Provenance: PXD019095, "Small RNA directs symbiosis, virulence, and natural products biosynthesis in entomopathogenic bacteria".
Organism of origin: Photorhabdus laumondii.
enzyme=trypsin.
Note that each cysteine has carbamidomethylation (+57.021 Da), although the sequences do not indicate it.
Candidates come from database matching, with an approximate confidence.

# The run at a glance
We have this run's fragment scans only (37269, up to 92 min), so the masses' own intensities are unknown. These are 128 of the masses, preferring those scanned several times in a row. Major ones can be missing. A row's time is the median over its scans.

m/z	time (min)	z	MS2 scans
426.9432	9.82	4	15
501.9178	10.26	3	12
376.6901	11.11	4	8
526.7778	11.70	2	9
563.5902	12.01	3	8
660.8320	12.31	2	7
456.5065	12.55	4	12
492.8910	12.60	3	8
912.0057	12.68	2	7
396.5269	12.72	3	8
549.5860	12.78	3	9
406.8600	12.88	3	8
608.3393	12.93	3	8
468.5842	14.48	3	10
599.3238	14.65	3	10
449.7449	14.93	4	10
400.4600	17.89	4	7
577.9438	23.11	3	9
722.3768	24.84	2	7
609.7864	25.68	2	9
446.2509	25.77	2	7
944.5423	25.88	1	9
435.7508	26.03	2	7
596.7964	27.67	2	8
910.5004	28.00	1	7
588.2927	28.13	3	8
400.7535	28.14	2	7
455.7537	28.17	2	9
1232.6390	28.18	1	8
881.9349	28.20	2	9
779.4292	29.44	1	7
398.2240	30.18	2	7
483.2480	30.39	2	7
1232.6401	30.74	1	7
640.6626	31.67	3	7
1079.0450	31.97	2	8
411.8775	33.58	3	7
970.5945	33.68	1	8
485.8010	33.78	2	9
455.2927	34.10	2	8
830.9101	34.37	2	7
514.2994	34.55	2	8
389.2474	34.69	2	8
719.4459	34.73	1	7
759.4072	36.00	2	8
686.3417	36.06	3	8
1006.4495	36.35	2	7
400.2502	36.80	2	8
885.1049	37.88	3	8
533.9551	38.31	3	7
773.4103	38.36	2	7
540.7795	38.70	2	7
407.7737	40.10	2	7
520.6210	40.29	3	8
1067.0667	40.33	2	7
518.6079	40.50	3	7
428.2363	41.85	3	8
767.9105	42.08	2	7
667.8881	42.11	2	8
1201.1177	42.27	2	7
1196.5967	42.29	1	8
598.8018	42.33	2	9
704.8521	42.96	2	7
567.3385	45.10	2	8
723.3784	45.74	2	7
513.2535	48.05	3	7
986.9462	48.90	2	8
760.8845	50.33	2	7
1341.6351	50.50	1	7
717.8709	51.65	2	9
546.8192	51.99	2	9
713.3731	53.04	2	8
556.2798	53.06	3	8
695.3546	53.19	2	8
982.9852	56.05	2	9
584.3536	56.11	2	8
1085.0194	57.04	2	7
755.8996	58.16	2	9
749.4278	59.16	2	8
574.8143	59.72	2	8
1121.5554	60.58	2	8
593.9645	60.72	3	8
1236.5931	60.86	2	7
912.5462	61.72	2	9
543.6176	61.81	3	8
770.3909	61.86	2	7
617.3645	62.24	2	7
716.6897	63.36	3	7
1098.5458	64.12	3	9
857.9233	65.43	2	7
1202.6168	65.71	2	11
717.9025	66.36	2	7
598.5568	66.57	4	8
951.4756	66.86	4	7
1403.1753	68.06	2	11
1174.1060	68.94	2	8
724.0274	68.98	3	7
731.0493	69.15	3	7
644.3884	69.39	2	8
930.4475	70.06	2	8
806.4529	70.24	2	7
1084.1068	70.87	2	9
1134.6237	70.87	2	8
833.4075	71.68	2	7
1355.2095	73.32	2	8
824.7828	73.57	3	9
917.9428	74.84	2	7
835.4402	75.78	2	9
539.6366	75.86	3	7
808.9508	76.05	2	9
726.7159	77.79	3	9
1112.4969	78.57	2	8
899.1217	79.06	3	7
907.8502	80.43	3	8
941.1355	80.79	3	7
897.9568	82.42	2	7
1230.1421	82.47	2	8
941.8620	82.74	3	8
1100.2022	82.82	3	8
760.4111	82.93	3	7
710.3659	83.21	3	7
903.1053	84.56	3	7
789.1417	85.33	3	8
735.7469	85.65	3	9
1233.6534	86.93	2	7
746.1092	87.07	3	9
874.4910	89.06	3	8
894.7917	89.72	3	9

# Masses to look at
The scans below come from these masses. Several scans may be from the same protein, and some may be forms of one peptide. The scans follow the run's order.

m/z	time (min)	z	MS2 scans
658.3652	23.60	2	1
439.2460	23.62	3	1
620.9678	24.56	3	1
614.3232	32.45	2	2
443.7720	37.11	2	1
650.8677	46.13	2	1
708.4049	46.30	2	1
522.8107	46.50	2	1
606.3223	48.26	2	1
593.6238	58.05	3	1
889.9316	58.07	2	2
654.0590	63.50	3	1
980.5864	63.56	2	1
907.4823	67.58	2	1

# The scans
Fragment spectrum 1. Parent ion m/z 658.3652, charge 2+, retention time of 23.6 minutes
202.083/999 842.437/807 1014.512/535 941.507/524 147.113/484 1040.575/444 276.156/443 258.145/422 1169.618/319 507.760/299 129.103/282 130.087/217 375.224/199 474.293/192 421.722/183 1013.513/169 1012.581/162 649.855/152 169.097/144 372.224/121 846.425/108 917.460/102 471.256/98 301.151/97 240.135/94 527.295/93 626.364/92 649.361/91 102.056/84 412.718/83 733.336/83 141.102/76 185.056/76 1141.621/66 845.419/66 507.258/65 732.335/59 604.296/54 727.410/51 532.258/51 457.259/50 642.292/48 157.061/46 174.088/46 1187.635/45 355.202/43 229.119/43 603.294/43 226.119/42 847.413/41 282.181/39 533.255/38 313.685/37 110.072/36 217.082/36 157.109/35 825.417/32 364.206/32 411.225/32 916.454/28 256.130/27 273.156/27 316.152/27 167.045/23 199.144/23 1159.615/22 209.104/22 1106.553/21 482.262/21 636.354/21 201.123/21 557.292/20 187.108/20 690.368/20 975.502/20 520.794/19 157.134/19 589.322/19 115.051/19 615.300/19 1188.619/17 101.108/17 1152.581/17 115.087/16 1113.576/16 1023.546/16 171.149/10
Fragment ions: 147.113 (y1); 276.156 (y2); 375.224 (y3); 474.293 (y4); 589.322 (y5); 690.368 (y6); 975.502 (y9); 1159.615 (y11); 527.295 (b5); 626.364 (b6); 313.685 (b6^2); 727.410 (b7); 364.206 (b7^2); 842.437 (b8); 421.722 (b8^2); 941.507 (b9); 471.256 (b9^2); 1040.575 (b10); 520.794 (b10^2); 1169.618 (b11); 129.103 (y1-H2O); 130.087 (y1-NH3); 258.145 (y2-H2O); 1141.621 (y11-H2O); 355.202 (b7-H2O^2); 825.417 (b8-NH3); 412.718 (b8-H2O^2); 1023.546 (b10-NH3); 1152.581 (b11-NH3); 1012.581 (a10); 649.361 (prec-H2O^2); 649.855 (prec-NH3^2); 171.149 (internal-VV-CO); 199.144 (internal-VV); 201.123 (internal-VT); 217.082 (internal-TD); 229.119 (internal-EV); 316.152 (internal-VTD); 101.108 (immonium K); 102.056 (immonium E)
Best candidate: RAIGEVTDVVEK (very strong, 99%)
Protein: Histidine--tRNA ligase (hisS, Q7N705)
Probable co-eluting peptide: SNVPALEACPQK, charge 2, m/z 657.33; its peaks: 202.083 (b2); 301.151 (b3); 372.224 (y3); 532.258 (y4); 603.294 (y5); 732.335 (y6); 845.419 (y7); 916.454 (y8); 1013.513 (y9)

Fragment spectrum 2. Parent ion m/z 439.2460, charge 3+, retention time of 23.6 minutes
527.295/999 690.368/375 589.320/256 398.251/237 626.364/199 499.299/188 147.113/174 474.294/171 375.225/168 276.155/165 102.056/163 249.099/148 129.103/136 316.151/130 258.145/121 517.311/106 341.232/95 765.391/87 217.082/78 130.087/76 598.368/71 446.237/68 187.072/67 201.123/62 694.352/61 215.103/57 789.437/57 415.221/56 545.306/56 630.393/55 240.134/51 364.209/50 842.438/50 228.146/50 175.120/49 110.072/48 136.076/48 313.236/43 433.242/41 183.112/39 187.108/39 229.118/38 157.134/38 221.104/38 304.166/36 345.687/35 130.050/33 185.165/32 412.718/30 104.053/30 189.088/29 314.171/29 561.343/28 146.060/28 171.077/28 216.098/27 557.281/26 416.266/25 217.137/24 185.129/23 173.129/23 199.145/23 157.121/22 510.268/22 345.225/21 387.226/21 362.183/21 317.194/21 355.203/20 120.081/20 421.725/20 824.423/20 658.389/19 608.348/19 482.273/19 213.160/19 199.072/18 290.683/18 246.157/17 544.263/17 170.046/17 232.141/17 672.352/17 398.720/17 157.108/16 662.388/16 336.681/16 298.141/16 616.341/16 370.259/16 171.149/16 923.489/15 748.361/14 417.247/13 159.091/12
The same neutral mass as scan 1, in a different charge state and at about the same time. Shared peaks include scan 1's b8, b8^2, y1, y2, y3, y4, y5 and y6.
Fragment ions: 147.113 (y1); 276.155 (y2); 375.225 (y3); 474.294 (y4); 589.320 (y5); 690.368 (y6); 345.687 (y6^2); 789.437 (y7); 228.146 (b2); 341.232 (b3); 398.251 (b4); 527.295 (b5); 626.364 (b6); 364.209 (b7^2); 842.438 (b8); 421.725 (b8^2); 129.103 (y1-H2O); 130.087 (y1-NH3); 258.145 (y2-H2O); 672.352 (y6-H2O); 336.681 (y6-H2O^2); 510.268 (b5-NH3); 608.348 (b6-H2O); 355.203 (b7-H2O^2); 824.423 (b8-H2O); 412.718 (b8-H2O^2); 923.489 (b9-H2O); 313.236 (a3); 370.259 (a4); 499.299 (a5); 598.368 (a6); 433.242 (prec-H2O^3); 157.134 (internal-AI-CO); 171.149 (internal-VV-CO); 173.129 (internal-VT-CO); 183.112 (internal-VT-H2O); 185.129 (internal-AI); 187.072 (internal-GE); 187.108 (internal-DV-CO); 189.088 (internal-TD-CO); 199.072 (internal-TD-H2O); 199.145 (internal-VV); 201.123 (internal-VT); 215.103 (internal-DV); 217.082 (internal-TD); 229.118 (internal-EV); 298.141 (internal-VTD-H2O); 314.171 (internal-DVV); 316.151 (internal-VTD); 415.221 (internal-VTDV); 102.056 (immonium E)
Best candidate: RAIGEVTDVVEK (very strong, 99%)
Protein: Histidine--tRNA ligase (hisS, Q7N705)

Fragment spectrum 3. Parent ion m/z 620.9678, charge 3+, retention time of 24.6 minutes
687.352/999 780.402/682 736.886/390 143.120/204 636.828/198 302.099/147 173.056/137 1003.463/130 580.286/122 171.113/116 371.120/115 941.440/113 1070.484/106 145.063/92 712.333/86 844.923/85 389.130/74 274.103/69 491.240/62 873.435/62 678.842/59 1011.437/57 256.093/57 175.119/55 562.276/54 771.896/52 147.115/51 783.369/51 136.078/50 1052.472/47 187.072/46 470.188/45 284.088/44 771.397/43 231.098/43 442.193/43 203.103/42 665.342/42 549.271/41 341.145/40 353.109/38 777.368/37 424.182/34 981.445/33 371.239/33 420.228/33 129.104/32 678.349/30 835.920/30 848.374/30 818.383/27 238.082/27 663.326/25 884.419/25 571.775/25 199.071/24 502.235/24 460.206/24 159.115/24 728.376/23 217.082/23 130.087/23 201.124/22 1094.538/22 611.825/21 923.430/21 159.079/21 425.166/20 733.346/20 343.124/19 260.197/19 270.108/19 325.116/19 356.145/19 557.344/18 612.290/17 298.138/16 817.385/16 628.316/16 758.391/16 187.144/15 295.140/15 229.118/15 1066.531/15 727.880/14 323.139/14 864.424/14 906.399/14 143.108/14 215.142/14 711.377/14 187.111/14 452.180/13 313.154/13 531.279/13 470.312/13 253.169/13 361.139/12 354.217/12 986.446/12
Fragment ions: 175.119 (y1); 491.240 (y4); 562.276 (y5); 663.326 (y6); 777.368 (y7); 1003.463 (y9); 502.235 (y9^2); 580.286 (y10^2); 636.828 (y11^2); 687.352 (y12^2); 736.886 (y13^2); 780.402 (y14^2); 844.923 (y15^2); 873.435 (y16^2); 173.056 (b2); 302.099 (b3); 389.130 (b4); 986.446 (y9-NH3); 571.775 (y10-NH3^2); 628.316 (y11-NH3^2); 678.349 (y12-H2O^2); 678.842 (y12-NH3^2); 727.880 (y13-H2O^2); 728.376 (y13-NH3^2); 771.397 (y14-H2O^2); 771.896 (y14-NH3^2); 835.920 (y15-H2O^2); 864.424 (y16-H2O^2); 284.088 (b3-H2O); 371.120 (b4-H2O); 470.188 (b5-H2O); 145.063 (a2); 274.103 (a3); 361.139 (a4); 159.079 (internal-GE-CO); 159.115 (internal-SV-CO); 187.072 (internal-GE); 187.111 (internal-SV); 187.144 (internal-TL-CO); 199.071 (internal-ES-H2O); 201.124 (internal-VT); 215.142 (internal-TL); 217.082 (internal-ES); 323.139 (internal-PEN-H2O); 341.145 (internal-PEN); 371.239 (internal-TLR); 442.193 (internal-PENT); 470.312 (internal-VTLR)
Best candidate: N(+0.98)GESVTLRPENTAGCVR (weak, 40%)
Protein: Histidine--tRNA ligase (hisS, Q7N705), if the peptide is right

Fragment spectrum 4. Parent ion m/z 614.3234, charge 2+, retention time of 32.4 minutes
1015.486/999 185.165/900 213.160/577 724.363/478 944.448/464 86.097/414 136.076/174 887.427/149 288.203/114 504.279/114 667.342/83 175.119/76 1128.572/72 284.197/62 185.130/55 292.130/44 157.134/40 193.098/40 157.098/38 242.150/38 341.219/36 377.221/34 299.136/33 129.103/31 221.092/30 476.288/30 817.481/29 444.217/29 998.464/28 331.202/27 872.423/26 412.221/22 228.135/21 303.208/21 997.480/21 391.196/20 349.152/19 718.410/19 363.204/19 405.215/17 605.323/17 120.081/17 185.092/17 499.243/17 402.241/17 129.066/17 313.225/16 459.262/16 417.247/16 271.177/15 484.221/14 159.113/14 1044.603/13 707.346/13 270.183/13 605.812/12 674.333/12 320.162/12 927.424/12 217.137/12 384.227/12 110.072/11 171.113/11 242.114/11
Fragment ions: 175.119 (y1); 288.203 (y2); 417.247 (y3); 667.342 (y5); 887.427 (y7); 444.217 (y7^2); 944.448 (y8); 1015.486 (y9); 1128.572 (y10); 213.160 (b2); 284.197 (b3); 341.219 (b4); 504.279 (b5); 724.363 (b7); 271.177 (y2-NH3); 927.424 (y8-NH3); 997.480 (y9-H2O); 998.464 (y9-NH3); 499.243 (y9-H2O^2); 185.165 (a2); 313.225 (a4); 476.288 (a5); 605.323 (prec-H2O^2); 605.812 (prec-NH3^2); 129.066 (internal-AG); 157.134 (internal-LA-CO); 185.130 (internal-LA); 193.098 (internal-GY-CO); 221.092 (internal-GY); 242.150 (internal-LAG); 292.130 (internal-AGY); 349.152 (internal-AGYG); 405.215 (internal-LAGY); 86.097 (immonium L/I); 136.076 (immonium Y)
Best candidate: VLAGYGYSEIR (very strong, 99%)
Protein: Histidine--tRNA ligase (hisS, Q7N705)

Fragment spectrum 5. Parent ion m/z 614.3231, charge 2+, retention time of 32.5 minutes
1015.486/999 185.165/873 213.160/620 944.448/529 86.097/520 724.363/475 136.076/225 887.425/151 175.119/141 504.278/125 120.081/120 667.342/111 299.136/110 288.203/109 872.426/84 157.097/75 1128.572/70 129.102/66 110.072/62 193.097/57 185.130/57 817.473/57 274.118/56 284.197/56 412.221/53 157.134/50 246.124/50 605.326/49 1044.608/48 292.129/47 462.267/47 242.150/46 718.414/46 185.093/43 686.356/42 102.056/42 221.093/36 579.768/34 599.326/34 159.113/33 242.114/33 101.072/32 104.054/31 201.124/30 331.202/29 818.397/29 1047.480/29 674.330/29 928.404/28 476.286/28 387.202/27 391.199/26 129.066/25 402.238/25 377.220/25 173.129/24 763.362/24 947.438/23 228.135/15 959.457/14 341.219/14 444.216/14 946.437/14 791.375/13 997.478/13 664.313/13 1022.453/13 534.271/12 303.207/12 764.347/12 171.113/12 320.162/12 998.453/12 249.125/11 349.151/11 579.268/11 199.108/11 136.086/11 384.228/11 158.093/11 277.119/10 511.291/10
The same precursor as scan 4 and at about the same time. The peaks in common include scan 4's y1, y2, y5, y7, y7^2, y8, y9 and y10.
Fragment ions: 175.119 (y1); 288.203 (y2); 667.342 (y5); 887.425 (y7); 444.216 (y7^2); 944.448 (y8); 1015.486 (y9); 1128.572 (y10); 213.160 (b2); 284.197 (b3); 341.219 (b4); 504.278 (b5); 724.363 (b7); 158.093 (y1-NH3); 997.478 (y9-H2O); 998.453 (y9-NH3); 185.165 (a2); 476.286 (a5); 101.072 (internal-AG-CO); 129.066 (internal-AG); 157.134 (internal-LA-CO); 185.130 (internal-LA); 193.097 (internal-GY-CO); 221.093 (internal-GY); 242.150 (internal-LAG); 292.129 (internal-AGY); 349.151 (internal-AGYG); 86.097 (immonium L/I); 102.056 (immonium E); 136.076 (immonium Y)
Best candidate: VLAGYGYSEIR (very strong, 99%)
Protein: Histidine--tRNA ligase (hisS, Q7N705)

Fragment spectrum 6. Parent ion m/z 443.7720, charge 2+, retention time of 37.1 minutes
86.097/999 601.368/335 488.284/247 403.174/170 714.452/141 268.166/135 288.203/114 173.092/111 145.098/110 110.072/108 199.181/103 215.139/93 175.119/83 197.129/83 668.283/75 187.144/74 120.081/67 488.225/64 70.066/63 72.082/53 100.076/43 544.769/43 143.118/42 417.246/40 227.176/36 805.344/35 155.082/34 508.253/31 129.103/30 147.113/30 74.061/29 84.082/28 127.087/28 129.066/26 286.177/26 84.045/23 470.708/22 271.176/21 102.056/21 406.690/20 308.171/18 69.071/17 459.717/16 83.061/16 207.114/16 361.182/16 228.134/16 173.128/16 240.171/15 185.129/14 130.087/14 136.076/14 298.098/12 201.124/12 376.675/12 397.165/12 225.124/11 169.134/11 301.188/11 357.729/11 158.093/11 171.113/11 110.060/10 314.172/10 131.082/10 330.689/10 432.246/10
Fragment ions: 175.119 (y1); 288.203 (y2); 417.246 (y3); 488.284 (y4); 601.368 (y5); 301.188 (y5^2); 714.452 (y6); 357.729 (y6^2); 173.092 (b2); 286.177 (b3); 158.093 (y1-NH3); 271.176 (y2-NH3); 155.082 (b2-H2O); 268.166 (b3-H2O); 145.098 (a2); 185.129 (internal-LA); 187.144 (internal-TI-CO); 197.129 (internal-TI-H2O); 199.181 (internal-IL-CO); 215.139 (internal-TI); 227.176 (internal-IL); 314.172 (internal-LAE); 74.061 (immonium T); 84.045 (immonium E-H2O); 86.097 (immonium L/I); 102.056 (immonium E)
Best candidate: ATILAEIR (very strong, 99%)
Protein: Elongation factor P--(R)-beta-lysine ligase (epmA, Q7MZY6)

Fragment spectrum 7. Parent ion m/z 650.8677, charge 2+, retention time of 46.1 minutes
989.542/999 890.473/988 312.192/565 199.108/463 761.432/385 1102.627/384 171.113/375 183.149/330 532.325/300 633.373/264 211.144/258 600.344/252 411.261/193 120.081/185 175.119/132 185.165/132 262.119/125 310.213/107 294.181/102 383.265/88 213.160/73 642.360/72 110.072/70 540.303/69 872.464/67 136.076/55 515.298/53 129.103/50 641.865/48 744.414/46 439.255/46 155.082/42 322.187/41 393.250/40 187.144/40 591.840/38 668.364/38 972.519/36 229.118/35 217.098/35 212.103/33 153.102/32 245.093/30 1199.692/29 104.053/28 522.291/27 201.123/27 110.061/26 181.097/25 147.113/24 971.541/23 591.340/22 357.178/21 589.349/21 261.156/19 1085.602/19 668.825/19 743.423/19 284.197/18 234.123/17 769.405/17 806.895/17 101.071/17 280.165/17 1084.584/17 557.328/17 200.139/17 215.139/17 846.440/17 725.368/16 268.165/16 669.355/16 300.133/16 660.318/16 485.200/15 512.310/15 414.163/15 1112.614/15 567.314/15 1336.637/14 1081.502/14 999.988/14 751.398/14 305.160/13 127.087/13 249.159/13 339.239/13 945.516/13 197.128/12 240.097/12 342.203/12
Fragment ions: 175.119 (y1); 322.187 (y2); 532.325 (y4); 633.373 (y5); 761.432 (y6); 890.473 (y7); 989.542 (y8); 1102.627 (y9); 600.344 (y10^2); 199.108 (b2); 312.192 (b3); 411.261 (b4); 540.303 (b5); 668.364 (b6); 769.405 (b7); 305.160 (y2-NH3); 515.298 (y4-NH3); 743.423 (y6-H2O); 872.464 (y7-H2O); 971.541 (y8-H2O); 972.519 (y8-NH3); 1085.602 (y9-NH3); 591.340 (y10-H2O^2); 181.097 (b2-H2O); 294.181 (b3-H2O); 393.250 (b4-H2O); 522.291 (b5-H2O); 751.398 (b7-H2O); 171.113 (a2); 284.197 (a3); 383.265 (a4); 512.310 (a5); 641.865 (prec-H2O^2); 642.360 (prec-NH3^2); 183.149 (internal-PI-CO); 185.165 (internal-IV-CO); 201.123 (internal-VE-CO); 211.144 (internal-PI); 213.160 (internal-IV); 229.118 (internal-VE); 261.156 (internal-LF); 310.213 (internal-PIV); 342.203 (internal-IVE); 357.178 (internal-VEQ); 439.255 (internal-PIVE); 567.314 (internal-PIVEQ); 101.071 (immonium Q); 120.081 (immonium F)
Best candidate: TPIVEQTPLFR (very strong, 99%)
Protein: Histidine--tRNA ligase (hisS, Q7N705)

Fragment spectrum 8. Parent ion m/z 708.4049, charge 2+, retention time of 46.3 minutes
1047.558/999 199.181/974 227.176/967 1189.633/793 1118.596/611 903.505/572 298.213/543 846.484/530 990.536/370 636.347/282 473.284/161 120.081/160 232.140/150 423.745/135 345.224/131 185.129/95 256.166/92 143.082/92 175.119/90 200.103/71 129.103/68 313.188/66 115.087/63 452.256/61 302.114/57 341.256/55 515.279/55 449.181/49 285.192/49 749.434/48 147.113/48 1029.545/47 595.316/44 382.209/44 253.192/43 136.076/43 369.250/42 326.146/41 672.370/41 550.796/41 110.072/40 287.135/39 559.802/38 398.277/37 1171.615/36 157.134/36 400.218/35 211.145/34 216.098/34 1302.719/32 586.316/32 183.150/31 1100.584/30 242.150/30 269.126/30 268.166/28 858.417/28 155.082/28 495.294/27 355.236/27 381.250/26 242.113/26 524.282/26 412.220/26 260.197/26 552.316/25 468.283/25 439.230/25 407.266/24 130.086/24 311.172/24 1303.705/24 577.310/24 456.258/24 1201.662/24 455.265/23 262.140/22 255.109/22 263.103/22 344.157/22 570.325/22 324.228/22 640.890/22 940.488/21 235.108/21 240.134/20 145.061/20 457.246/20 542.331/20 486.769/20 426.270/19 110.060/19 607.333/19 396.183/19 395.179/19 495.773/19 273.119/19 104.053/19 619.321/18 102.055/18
Fragment ions: 175.119 (y1); 232.140 (y2); 345.224 (y3); 473.284 (y4); 636.347 (y5); 749.434 (y6); 846.484 (y7); 423.745 (y7^2); 903.505 (y8); 452.256 (y8^2); 990.536 (y9); 495.773 (y9^2); 1047.558 (y10); 524.282 (y10^2); 1118.596 (y11); 559.802 (y11^2); 1189.633 (y12); 595.316 (y12^2); 1302.719 (y13); 227.176 (b2); 298.213 (b3); 369.250 (b4); 426.270 (b5); 570.325 (b7); 456.258 (y4-NH3); 619.321 (y5-NH3); 486.769 (y9-H2O^2); 1029.545 (y10-H2O); 515.279 (y10-H2O^2); 1100.584 (y11-H2O); 550.796 (y11-H2O^2); 1171.615 (y12-H2O); 586.316 (y12-H2O^2); 495.294 (b6-H2O); 552.316 (b7-H2O); 199.181 (a2); 341.256 (a4); 398.277 (a5); 542.331 (a7); 115.087 (internal-AA-CO); 143.082 (internal-AA); 145.061 (internal-GS); 155.082 (internal-GP); 157.134 (internal-LA-CO); 183.150 (internal-PI-CO); 185.129 (internal-LA); 200.103 (internal-AAG); 211.145 (internal-PI); 216.098 (internal-AGS); 242.113 (internal-SGP); 242.150 (internal-QL); 256.166 (internal-LAA); 268.166 (internal-GPI); 273.119 (internal-AGSG); 287.135 (internal-AAGS); 313.188 (internal-LAAG); 672.370 (internal-PIYQLG); 136.076 (immonium Y); 1303.705 (y13 isotope)
Best candidate: LLAAGSGPIYQLGR (very strong, 99%)
Protein: Elongation factor P--(R)-beta-lysine ligase (epmA, Q7MZY6)

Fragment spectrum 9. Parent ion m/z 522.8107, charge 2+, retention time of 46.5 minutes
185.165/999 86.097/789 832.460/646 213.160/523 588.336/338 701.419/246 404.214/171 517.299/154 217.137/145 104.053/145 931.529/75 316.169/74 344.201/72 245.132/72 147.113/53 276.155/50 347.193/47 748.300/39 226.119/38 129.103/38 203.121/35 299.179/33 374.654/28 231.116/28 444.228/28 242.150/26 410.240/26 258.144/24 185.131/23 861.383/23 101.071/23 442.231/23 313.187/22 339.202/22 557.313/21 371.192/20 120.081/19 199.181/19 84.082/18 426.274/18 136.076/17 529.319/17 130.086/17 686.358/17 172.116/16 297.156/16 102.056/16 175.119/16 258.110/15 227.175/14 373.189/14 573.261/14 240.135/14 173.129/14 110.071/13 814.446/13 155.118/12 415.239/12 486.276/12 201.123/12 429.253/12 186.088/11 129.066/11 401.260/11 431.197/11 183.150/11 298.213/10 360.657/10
Fragment ions: 147.113 (y1); 276.155 (y2); 347.193 (y3); 404.214 (y4); 517.299 (y5); 588.336 (y6); 701.419 (y7); 832.460 (y8); 931.529 (y9); 213.160 (b2); 344.201 (b3); 129.103 (y1-H2O); 130.086 (y1-NH3); 258.144 (y2-H2O); 814.446 (y8-H2O); 185.165 (a2); 101.071 (internal-GA-CO); 129.066 (internal-GA); 185.131 (internal-LA); 203.121 (internal-VM-CO); 217.137 (internal-ML-CO); 231.116 (internal-VM); 242.150 (internal-ALG); 245.132 (internal-ML); 258.110 (internal-GAE); 298.213 (internal-LAL); 313.187 (internal-ALGA); 316.169 (internal-MLA); 371.192 (internal-LGAE); 415.239 (internal-VMLA); 429.253 (internal-MLAL); 84.082 (immonium K-NH3); 86.097 (immonium L/I); 102.056 (immonium E); 104.053 (immonium M)
Best candidate: LVMLALGAEK (very strong, 99%)
Protein: Elongation factor P--(R)-beta-lysine ligase (epmA, Q7MZY6)

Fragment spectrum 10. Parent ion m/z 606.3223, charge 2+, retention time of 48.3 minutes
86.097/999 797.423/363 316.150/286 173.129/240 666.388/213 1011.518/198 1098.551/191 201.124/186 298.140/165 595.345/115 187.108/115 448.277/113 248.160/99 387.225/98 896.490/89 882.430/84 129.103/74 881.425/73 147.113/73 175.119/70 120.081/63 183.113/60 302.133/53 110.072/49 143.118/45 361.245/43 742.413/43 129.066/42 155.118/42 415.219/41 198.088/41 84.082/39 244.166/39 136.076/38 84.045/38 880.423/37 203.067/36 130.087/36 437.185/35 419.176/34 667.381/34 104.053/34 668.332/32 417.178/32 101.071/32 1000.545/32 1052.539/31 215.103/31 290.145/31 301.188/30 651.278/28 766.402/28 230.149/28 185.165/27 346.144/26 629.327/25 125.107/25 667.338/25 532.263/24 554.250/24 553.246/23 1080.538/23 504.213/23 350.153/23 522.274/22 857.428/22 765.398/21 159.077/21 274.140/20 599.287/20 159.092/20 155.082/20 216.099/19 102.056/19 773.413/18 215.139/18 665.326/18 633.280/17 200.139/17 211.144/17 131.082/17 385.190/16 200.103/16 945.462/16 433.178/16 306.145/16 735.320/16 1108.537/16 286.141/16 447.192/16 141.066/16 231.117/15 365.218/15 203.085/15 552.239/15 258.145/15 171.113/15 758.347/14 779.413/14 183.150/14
Fragment ions: 147.113 (y1); 248.160 (y2); 361.245 (y3); 448.277 (y4); 595.345 (y5); 666.388 (y6); 797.423 (y7); 896.490 (y8); 1011.518 (y9); 1098.551 (y10); 201.124 (b2); 316.150 (b3); 415.219 (b4); 129.103 (y1-H2O); 130.087 (y1-NH3); 230.149 (y2-H2O); 779.413 (y7-H2O); 1080.538 (y10-H2O); 183.113 (b2-H2O); 298.140 (b3-H2O); 599.287 (b6-H2O); 173.129 (a2); 387.225 (a4); 187.108 (internal-DV-CO); 203.067 (internal-SD); 203.085 (internal-MA); 215.103 (internal-DV); 215.139 (internal-IT); 231.117 (internal-VM); 302.133 (internal-SDV); 306.145 (internal-AFS); 346.144 (internal-DVM); 350.153 (internal-MAF); 417.178 (internal-DVMA); 433.178 (internal-SDVM); 437.185 (internal-MAFS); 84.082 (immonium K-NH3); 86.097 (immonium L/I); 104.053 (immonium M); 120.081 (immonium F); 667.381 (y6 isotope)
Best candidate: LSDVMAFSITK (very strong, 99%)
Protein: Elongation factor P--(R)-beta-lysine ligase (epmA, Q7MZY6)

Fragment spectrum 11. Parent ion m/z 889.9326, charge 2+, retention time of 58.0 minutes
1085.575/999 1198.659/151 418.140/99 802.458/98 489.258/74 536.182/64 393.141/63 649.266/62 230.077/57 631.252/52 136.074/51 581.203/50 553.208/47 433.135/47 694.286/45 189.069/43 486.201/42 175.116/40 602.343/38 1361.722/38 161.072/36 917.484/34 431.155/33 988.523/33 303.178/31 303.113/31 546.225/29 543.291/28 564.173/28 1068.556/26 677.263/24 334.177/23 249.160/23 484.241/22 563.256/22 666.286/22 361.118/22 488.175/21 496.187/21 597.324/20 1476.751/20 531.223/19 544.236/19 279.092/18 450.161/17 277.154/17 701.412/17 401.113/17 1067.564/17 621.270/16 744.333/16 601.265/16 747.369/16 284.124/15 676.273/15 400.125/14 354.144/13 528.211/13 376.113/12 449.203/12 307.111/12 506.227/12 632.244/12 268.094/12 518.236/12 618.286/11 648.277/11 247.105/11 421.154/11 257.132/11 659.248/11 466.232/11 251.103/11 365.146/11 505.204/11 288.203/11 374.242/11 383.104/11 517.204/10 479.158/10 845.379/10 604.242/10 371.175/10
Fragment ions: 175.116 (y1); 303.178 (y2); 489.258 (y3); 602.343 (y4); 701.412 (y5); 802.458 (y6); 917.484 (y7); 988.523 (y8); 1085.575 (y9); 543.291 (y9^2); 1198.659 (y10); 1361.722 (y11); 1476.751 (y12); 189.069 (b2); 303.113 (b3); 418.140 (b4); 581.203 (b5); 694.286 (b6); 1067.564 (y9-H2O); 1068.556 (y9-NH3); 400.125 (b4-H2O); 401.113 (b4-NH3); 564.173 (b5-NH3); 676.273 (b6-H2O); 677.263 (b6-NH3); 161.072 (a2); 553.208 (a5); 666.286 (a6); 230.077 (internal-ND); 249.160 (internal-YL-CO); 277.154 (internal-YL); 284.124 (internal-PAD); 361.118 (internal-MND); 393.141 (internal-NDY); 484.241 (internal-PADTV); 506.227 (internal-NDYL); 597.324 (internal-PADTVI); 136.074 (immonium Y)
Best candidate: GMNDYLPADTVIWQR (very strong, 99%)
Protein: Histidine--tRNA ligase (hisS, Q7N705)

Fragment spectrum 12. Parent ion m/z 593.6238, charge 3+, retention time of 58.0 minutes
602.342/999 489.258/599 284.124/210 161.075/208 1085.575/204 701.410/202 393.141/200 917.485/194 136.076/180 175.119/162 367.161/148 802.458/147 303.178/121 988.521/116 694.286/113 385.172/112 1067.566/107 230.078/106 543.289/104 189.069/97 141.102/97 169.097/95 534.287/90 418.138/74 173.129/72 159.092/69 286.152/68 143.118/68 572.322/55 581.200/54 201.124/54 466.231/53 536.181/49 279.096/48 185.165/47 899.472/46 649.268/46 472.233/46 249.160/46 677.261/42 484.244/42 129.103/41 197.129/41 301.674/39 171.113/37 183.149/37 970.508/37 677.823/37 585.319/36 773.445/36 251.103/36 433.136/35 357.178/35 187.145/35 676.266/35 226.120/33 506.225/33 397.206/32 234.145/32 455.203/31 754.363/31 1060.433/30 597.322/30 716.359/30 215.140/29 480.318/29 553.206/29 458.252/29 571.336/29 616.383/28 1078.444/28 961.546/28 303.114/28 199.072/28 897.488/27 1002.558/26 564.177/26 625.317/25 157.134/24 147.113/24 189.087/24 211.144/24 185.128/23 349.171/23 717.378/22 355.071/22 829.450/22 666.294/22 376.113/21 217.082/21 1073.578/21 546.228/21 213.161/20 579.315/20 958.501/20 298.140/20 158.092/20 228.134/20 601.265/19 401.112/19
Same neutral mass as scan 11, in a different charge state and at about the same time. Shared peaks include scan 11's y3, y4, y5, y6, y7, y8, y9 and y9^2.
Fragment ions: 175.119 (y1); 303.178 (y2); 489.258 (y3); 602.342 (y4); 301.674 (y4^2); 701.410 (y5); 802.458 (y6); 917.485 (y7); 988.521 (y8); 1085.575 (y9); 543.289 (y9^2); 189.069 (b2); 303.114 (b3); 418.138 (b4); 581.200 (b5); 694.286 (b6); 1078.444 (b10); 158.092 (y1-NH3); 286.152 (y2-NH3); 472.233 (y3-NH3); 585.319 (y4-NH3); 899.472 (y7-H2O); 970.508 (y8-H2O); 1067.566 (y9-H2O); 534.287 (y9-H2O^2); 401.112 (b4-NH3); 564.177 (b5-NH3); 677.261 (b6-NH3); 1060.433 (b10-H2O); 161.075 (a2); 553.206 (a5); 666.294 (a6); 141.102 (internal-PA-CO); 169.097 (internal-PA); 173.129 (internal-TV-CO); 183.149 (internal-LP-CO); 185.165 (internal-VI-CO); 189.087 (internal-DT-CO); 199.072 (internal-DT-H2O); 201.124 (internal-TV); 211.144 (internal-LP); 213.161 (internal-VI); 217.082 (internal-DT); 230.078 (internal-ND); 251.103 (internal-DY-CO); 279.096 (internal-DY); 284.124 (internal-PAD); 385.172 (internal-PADT); 393.141 (internal-NDY); 397.206 (internal-LPAD); 484.244 (internal-PADTV); 506.225 (internal-NDYL); 597.322 (internal-PADTVI); 136.076 (immonium Y); 159.092 (immonium W)
Best candidate: GMNDYLPADTVIWQR (very strong, 99%)
Protein: Histidine--tRNA ligase (hisS, Q7N705)

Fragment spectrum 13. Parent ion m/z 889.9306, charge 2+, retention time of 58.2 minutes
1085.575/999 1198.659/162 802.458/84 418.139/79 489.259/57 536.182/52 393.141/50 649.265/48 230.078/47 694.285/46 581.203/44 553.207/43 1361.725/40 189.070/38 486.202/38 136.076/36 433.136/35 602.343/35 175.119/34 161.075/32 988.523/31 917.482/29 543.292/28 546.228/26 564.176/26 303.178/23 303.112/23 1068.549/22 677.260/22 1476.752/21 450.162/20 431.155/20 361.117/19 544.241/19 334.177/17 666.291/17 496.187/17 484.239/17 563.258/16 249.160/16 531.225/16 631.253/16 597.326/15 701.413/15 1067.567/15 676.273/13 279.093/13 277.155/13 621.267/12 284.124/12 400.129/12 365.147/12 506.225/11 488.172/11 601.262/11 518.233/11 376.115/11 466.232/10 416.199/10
Same neutral mass as scan 12, in a different charge state and at about the same time. The peaks in common include that scan's y3, y4, y5, y6, y7, y8, y9 and y9^2.
Fragment ions: 175.119 (y1); 303.178 (y2); 489.259 (y3); 602.343 (y4); 701.413 (y5); 802.458 (y6); 917.482 (y7); 988.523 (y8); 1085.575 (y9); 543.292 (y9^2); 1198.659 (y10); 1361.725 (y11); 1476.752 (y12); 189.070 (b2); 303.112 (b3); 418.139 (b4); 581.203 (b5); 694.285 (b6); 1067.567 (y9-H2O); 1068.549 (y9-NH3); 400.129 (b4-H2O); 564.176 (b5-NH3); 676.273 (b6-H2O); 677.260 (b6-NH3); 161.075 (a2); 553.207 (a5); 666.291 (a6); 230.078 (internal-ND); 249.160 (internal-YL-CO); 277.155 (internal-YL); 279.093 (internal-DY); 284.124 (internal-PAD); 361.117 (internal-MND); 393.141 (internal-NDY); 484.239 (internal-PADTV); 506.225 (internal-NDYL); 597.326 (internal-PADTVI); 136.076 (immonium Y)
Best candidate: GMNDYLPADTVIWQR (very strong, 99%)
Protein: Histidine--tRNA ligase (hisS, Q7N705)

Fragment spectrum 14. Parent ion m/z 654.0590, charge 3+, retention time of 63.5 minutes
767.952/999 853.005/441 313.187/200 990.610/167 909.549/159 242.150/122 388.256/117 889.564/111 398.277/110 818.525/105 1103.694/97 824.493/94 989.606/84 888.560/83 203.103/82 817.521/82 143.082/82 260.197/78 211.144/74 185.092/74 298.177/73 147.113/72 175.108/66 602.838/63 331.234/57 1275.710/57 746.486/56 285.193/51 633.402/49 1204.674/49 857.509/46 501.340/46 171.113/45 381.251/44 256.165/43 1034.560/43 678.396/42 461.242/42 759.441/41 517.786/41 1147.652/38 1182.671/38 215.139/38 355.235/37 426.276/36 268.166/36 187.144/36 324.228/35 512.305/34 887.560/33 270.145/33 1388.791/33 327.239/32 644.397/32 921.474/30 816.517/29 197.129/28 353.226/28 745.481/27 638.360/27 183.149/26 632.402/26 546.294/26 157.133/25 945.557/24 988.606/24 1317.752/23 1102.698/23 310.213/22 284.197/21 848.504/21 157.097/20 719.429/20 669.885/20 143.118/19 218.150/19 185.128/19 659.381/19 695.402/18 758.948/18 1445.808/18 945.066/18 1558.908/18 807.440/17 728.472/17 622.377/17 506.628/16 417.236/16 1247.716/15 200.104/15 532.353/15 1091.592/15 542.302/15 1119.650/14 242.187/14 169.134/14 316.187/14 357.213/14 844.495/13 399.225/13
Fragment ions: 147.113 (y1); 260.197 (y2); 331.234 (y3); 388.256 (y4); 501.340 (y5); 728.472 (y7); 857.509 (y8); 1182.671 (y11); 669.885 (y12^2); 719.429 (y13^2); 767.952 (y14^2); 824.493 (y15^2); 853.005 (y16^2); 909.549 (y17^2); 945.066 (y18^2); 143.082 (b2); 256.165 (b3); 313.187 (b4); 426.276 (b5); 242.187 (y2-H2O); 758.948 (y14-H2O^2); 759.441 (y14-NH3^2); 844.495 (y16-NH3^2); 285.193 (a4); 398.277 (a5); 143.118 (internal-LG-CO); 157.133 (internal-AL-CO); 169.134 (internal-PV-CO); 171.113 (internal-LG); 183.149 (internal-LP-CO); 185.128 (internal-AL); 197.129 (internal-PV); 211.144 (internal-LP); 242.150 (internal-ALG); 268.166 (internal-GLP); 284.197 (internal-LGL); 310.213 (internal-LPV); 353.226 (internal-PVR); 355.235 (internal-ALGL); 381.251 (internal-LGLP); 678.396 (internal-PVRPID); 945.557 (y18^2 isotope)
Best candidate: AALGLPVRPIDENLIGALK (very strong, 99%)
Protein: Elongation factor P--(R)-beta-lysine ligase (epmA, Q7MZY6)

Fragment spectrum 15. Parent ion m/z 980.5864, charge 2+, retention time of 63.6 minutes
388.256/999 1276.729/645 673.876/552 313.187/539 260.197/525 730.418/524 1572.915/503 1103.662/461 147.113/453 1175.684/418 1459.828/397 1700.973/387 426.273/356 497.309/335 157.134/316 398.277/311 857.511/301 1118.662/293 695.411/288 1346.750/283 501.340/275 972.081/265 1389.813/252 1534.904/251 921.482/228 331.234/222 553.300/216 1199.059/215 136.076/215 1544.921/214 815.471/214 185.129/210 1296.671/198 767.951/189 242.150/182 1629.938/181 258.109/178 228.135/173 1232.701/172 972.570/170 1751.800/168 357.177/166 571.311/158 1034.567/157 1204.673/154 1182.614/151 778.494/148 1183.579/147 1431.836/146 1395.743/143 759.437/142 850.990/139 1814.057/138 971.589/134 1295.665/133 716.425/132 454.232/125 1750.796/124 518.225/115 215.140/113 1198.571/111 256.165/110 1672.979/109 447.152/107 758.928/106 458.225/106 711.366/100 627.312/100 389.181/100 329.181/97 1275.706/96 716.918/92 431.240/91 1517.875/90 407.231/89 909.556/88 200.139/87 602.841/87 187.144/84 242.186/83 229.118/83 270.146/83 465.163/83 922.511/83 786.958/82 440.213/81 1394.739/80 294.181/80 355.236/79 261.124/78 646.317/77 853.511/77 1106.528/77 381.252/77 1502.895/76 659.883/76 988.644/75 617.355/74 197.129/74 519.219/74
The same neutral mass as scan 14, at another charge and at about the same time. Recurring here: scan 14's b5, y1, y2, y3, y4, y5, y8 and y14^2.
Fragment ions: 147.113 (y1); 260.197 (y2); 331.234 (y3); 388.256 (y4); 501.340 (y5); 857.511 (y8); 1534.904 (y14); 767.951 (y14^2); 256.165 (b3); 313.187 (b4); 426.273 (b5); 778.494 (b8); 1103.662 (b11); 1232.701 (b12); 1346.750 (b13); 673.876 (b13^2); 1459.828 (b14); 730.418 (b14^2); 1572.915 (b15); 786.958 (b15^2); 1629.938 (b16); 815.471 (b16^2); 1700.973 (b17); 850.990 (b17^2); 1814.057 (b18); 242.186 (y2-H2O); 1517.875 (y14-NH3); 759.437 (y14-NH3^2); 398.277 (a5); 1431.836 (a14); 1544.921 (a15); 1672.979 (a17); 157.134 (internal-AL-CO); 185.129 (internal-AL); 197.129 (internal-PV); 200.139 (internal-NL-CO); 228.135 (internal-NL); 229.118 (internal-ID); 242.150 (internal-ALG); 355.236 (internal-ALGL); 381.252 (internal-LGLP)
Best candidate: AALGLPVRPIDENLIGALK (very strong, 99%)
Protein: Elongation factor P--(R)-beta-lysine ligase (epmA, Q7MZY6)
Probable co-eluting peptide: GAEVTLITGPVNLPTPPGVK, charge 2, m/z 980.56; its peaks: 258.109 (b3); 357.177 (b4); 458.225 (b5); 497.309 (y5); 571.311 (b6); 695.411 (y7); 1118.662 (y11); 1175.684 (y12); 1276.729 (y13); 1389.813 (y14); 1502.895 (y15)

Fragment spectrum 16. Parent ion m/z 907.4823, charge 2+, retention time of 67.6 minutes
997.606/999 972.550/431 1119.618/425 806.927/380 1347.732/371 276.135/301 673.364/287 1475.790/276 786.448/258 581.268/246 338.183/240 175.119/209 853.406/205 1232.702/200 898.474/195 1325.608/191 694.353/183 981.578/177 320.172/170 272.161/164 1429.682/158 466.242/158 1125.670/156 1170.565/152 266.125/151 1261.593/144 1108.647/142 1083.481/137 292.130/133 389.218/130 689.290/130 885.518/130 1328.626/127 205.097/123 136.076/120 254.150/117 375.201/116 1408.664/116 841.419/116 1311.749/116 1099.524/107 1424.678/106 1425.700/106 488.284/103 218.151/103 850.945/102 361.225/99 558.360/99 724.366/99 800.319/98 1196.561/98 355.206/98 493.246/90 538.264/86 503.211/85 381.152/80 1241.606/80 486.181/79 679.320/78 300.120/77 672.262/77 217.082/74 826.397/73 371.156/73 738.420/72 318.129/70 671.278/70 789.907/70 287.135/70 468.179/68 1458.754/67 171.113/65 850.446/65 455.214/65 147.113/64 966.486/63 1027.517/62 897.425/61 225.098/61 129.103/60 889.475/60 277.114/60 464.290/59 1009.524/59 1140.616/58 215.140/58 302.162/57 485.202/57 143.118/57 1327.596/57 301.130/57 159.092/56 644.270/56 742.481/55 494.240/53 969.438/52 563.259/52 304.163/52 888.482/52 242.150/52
Fragment ions: 147.113 (y1); 558.360 (y5); 742.481 (y7); 997.606 (y10); 1125.670 (y11); 1311.749 (y12); 217.082 (b2); 318.129 (b3); 503.211 (b5); 689.290 (b6); 129.103 (y1-H2O); 1108.647 (y11-NH3); 300.120 (b3-H2O); 371.156 (b4-H2O); 485.202 (b5-H2O); 486.181 (b5-NH3); 671.278 (b6-H2O); 672.262 (b6-NH3); 800.319 (b7-NH3); 898.474 (prec-H2O^2); 287.135 (internal-TAN); 159.092 (immonium W)
Best candidate: SETANWQPSAAIANLLK (strong, 90%)
Protein: Elongation factor P--(R)-beta-lysine ligase (epmA, Q7MZY6)
Probable co-eluting peptide: LSHQDLFSVLGQLAER, charge 2, m/z 906.98; its peaks: 175.119 (y1); 304.163 (y2); 338.183 (b3); 375.201 (y3); 466.242 (b4); 488.284 (y4); 581.268 (b5); 673.364 (y6); 694.353 (b6); 786.448 (y7); 841.419 (b7); 885.518 (y8); 972.550 (y9); 1027.517 (b9); 1119.618 (y10); 1140.616 (b10); 1232.702 (y11); 1347.732 (y12); 1475.790 (y13)

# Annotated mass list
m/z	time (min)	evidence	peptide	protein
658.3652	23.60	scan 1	RAIGEVTDVVEK	hisS
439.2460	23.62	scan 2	RAIGEVTDVVEK	hisS
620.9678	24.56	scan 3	N(+0.98)GESVTLRPENTAGCVR (only a guess)	hisS, if the peptide is right
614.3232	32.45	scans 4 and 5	VLAGYGYSEIR	hisS
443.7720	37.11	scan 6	ATILAEIR	epmA
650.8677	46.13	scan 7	TPIVEQTPLFR	hisS
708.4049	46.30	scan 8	LLAAGSGPIYQLGR	epmA
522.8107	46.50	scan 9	LVMLALGAEK	epmA
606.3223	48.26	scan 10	LSDVMAFSITK	epmA
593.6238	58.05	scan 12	GMNDYLPADTVIWQR	hisS
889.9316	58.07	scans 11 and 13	GMNDYLPADTVIWQR	hisS
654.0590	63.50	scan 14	AALGLPVRPIDENLIGALK	epmA
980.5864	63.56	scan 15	AALGLPVRPIDENLIGALK	epmA
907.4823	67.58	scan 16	SETANWQPSAAIANLLK	epmA

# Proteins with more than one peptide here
- Scans 1, 2, 4, 5, 7, 11, 12 and 13: 4 peptides of Histidine--tRNA ligase (hisS, Q7N705). These scans cover residues 10-24 and 32-65 of its 425 residues. Scan 3 may belong here too.
- Scans 6, 8, 9, 10, 14, 15 and 16: 6 peptides of Elongation factor P--(R)-beta-lysine ligase (epmA, Q7MZY6). These scans cover residues 2-18, 20-27, 84-97, 270-288 and 304-324 of its 325 residues.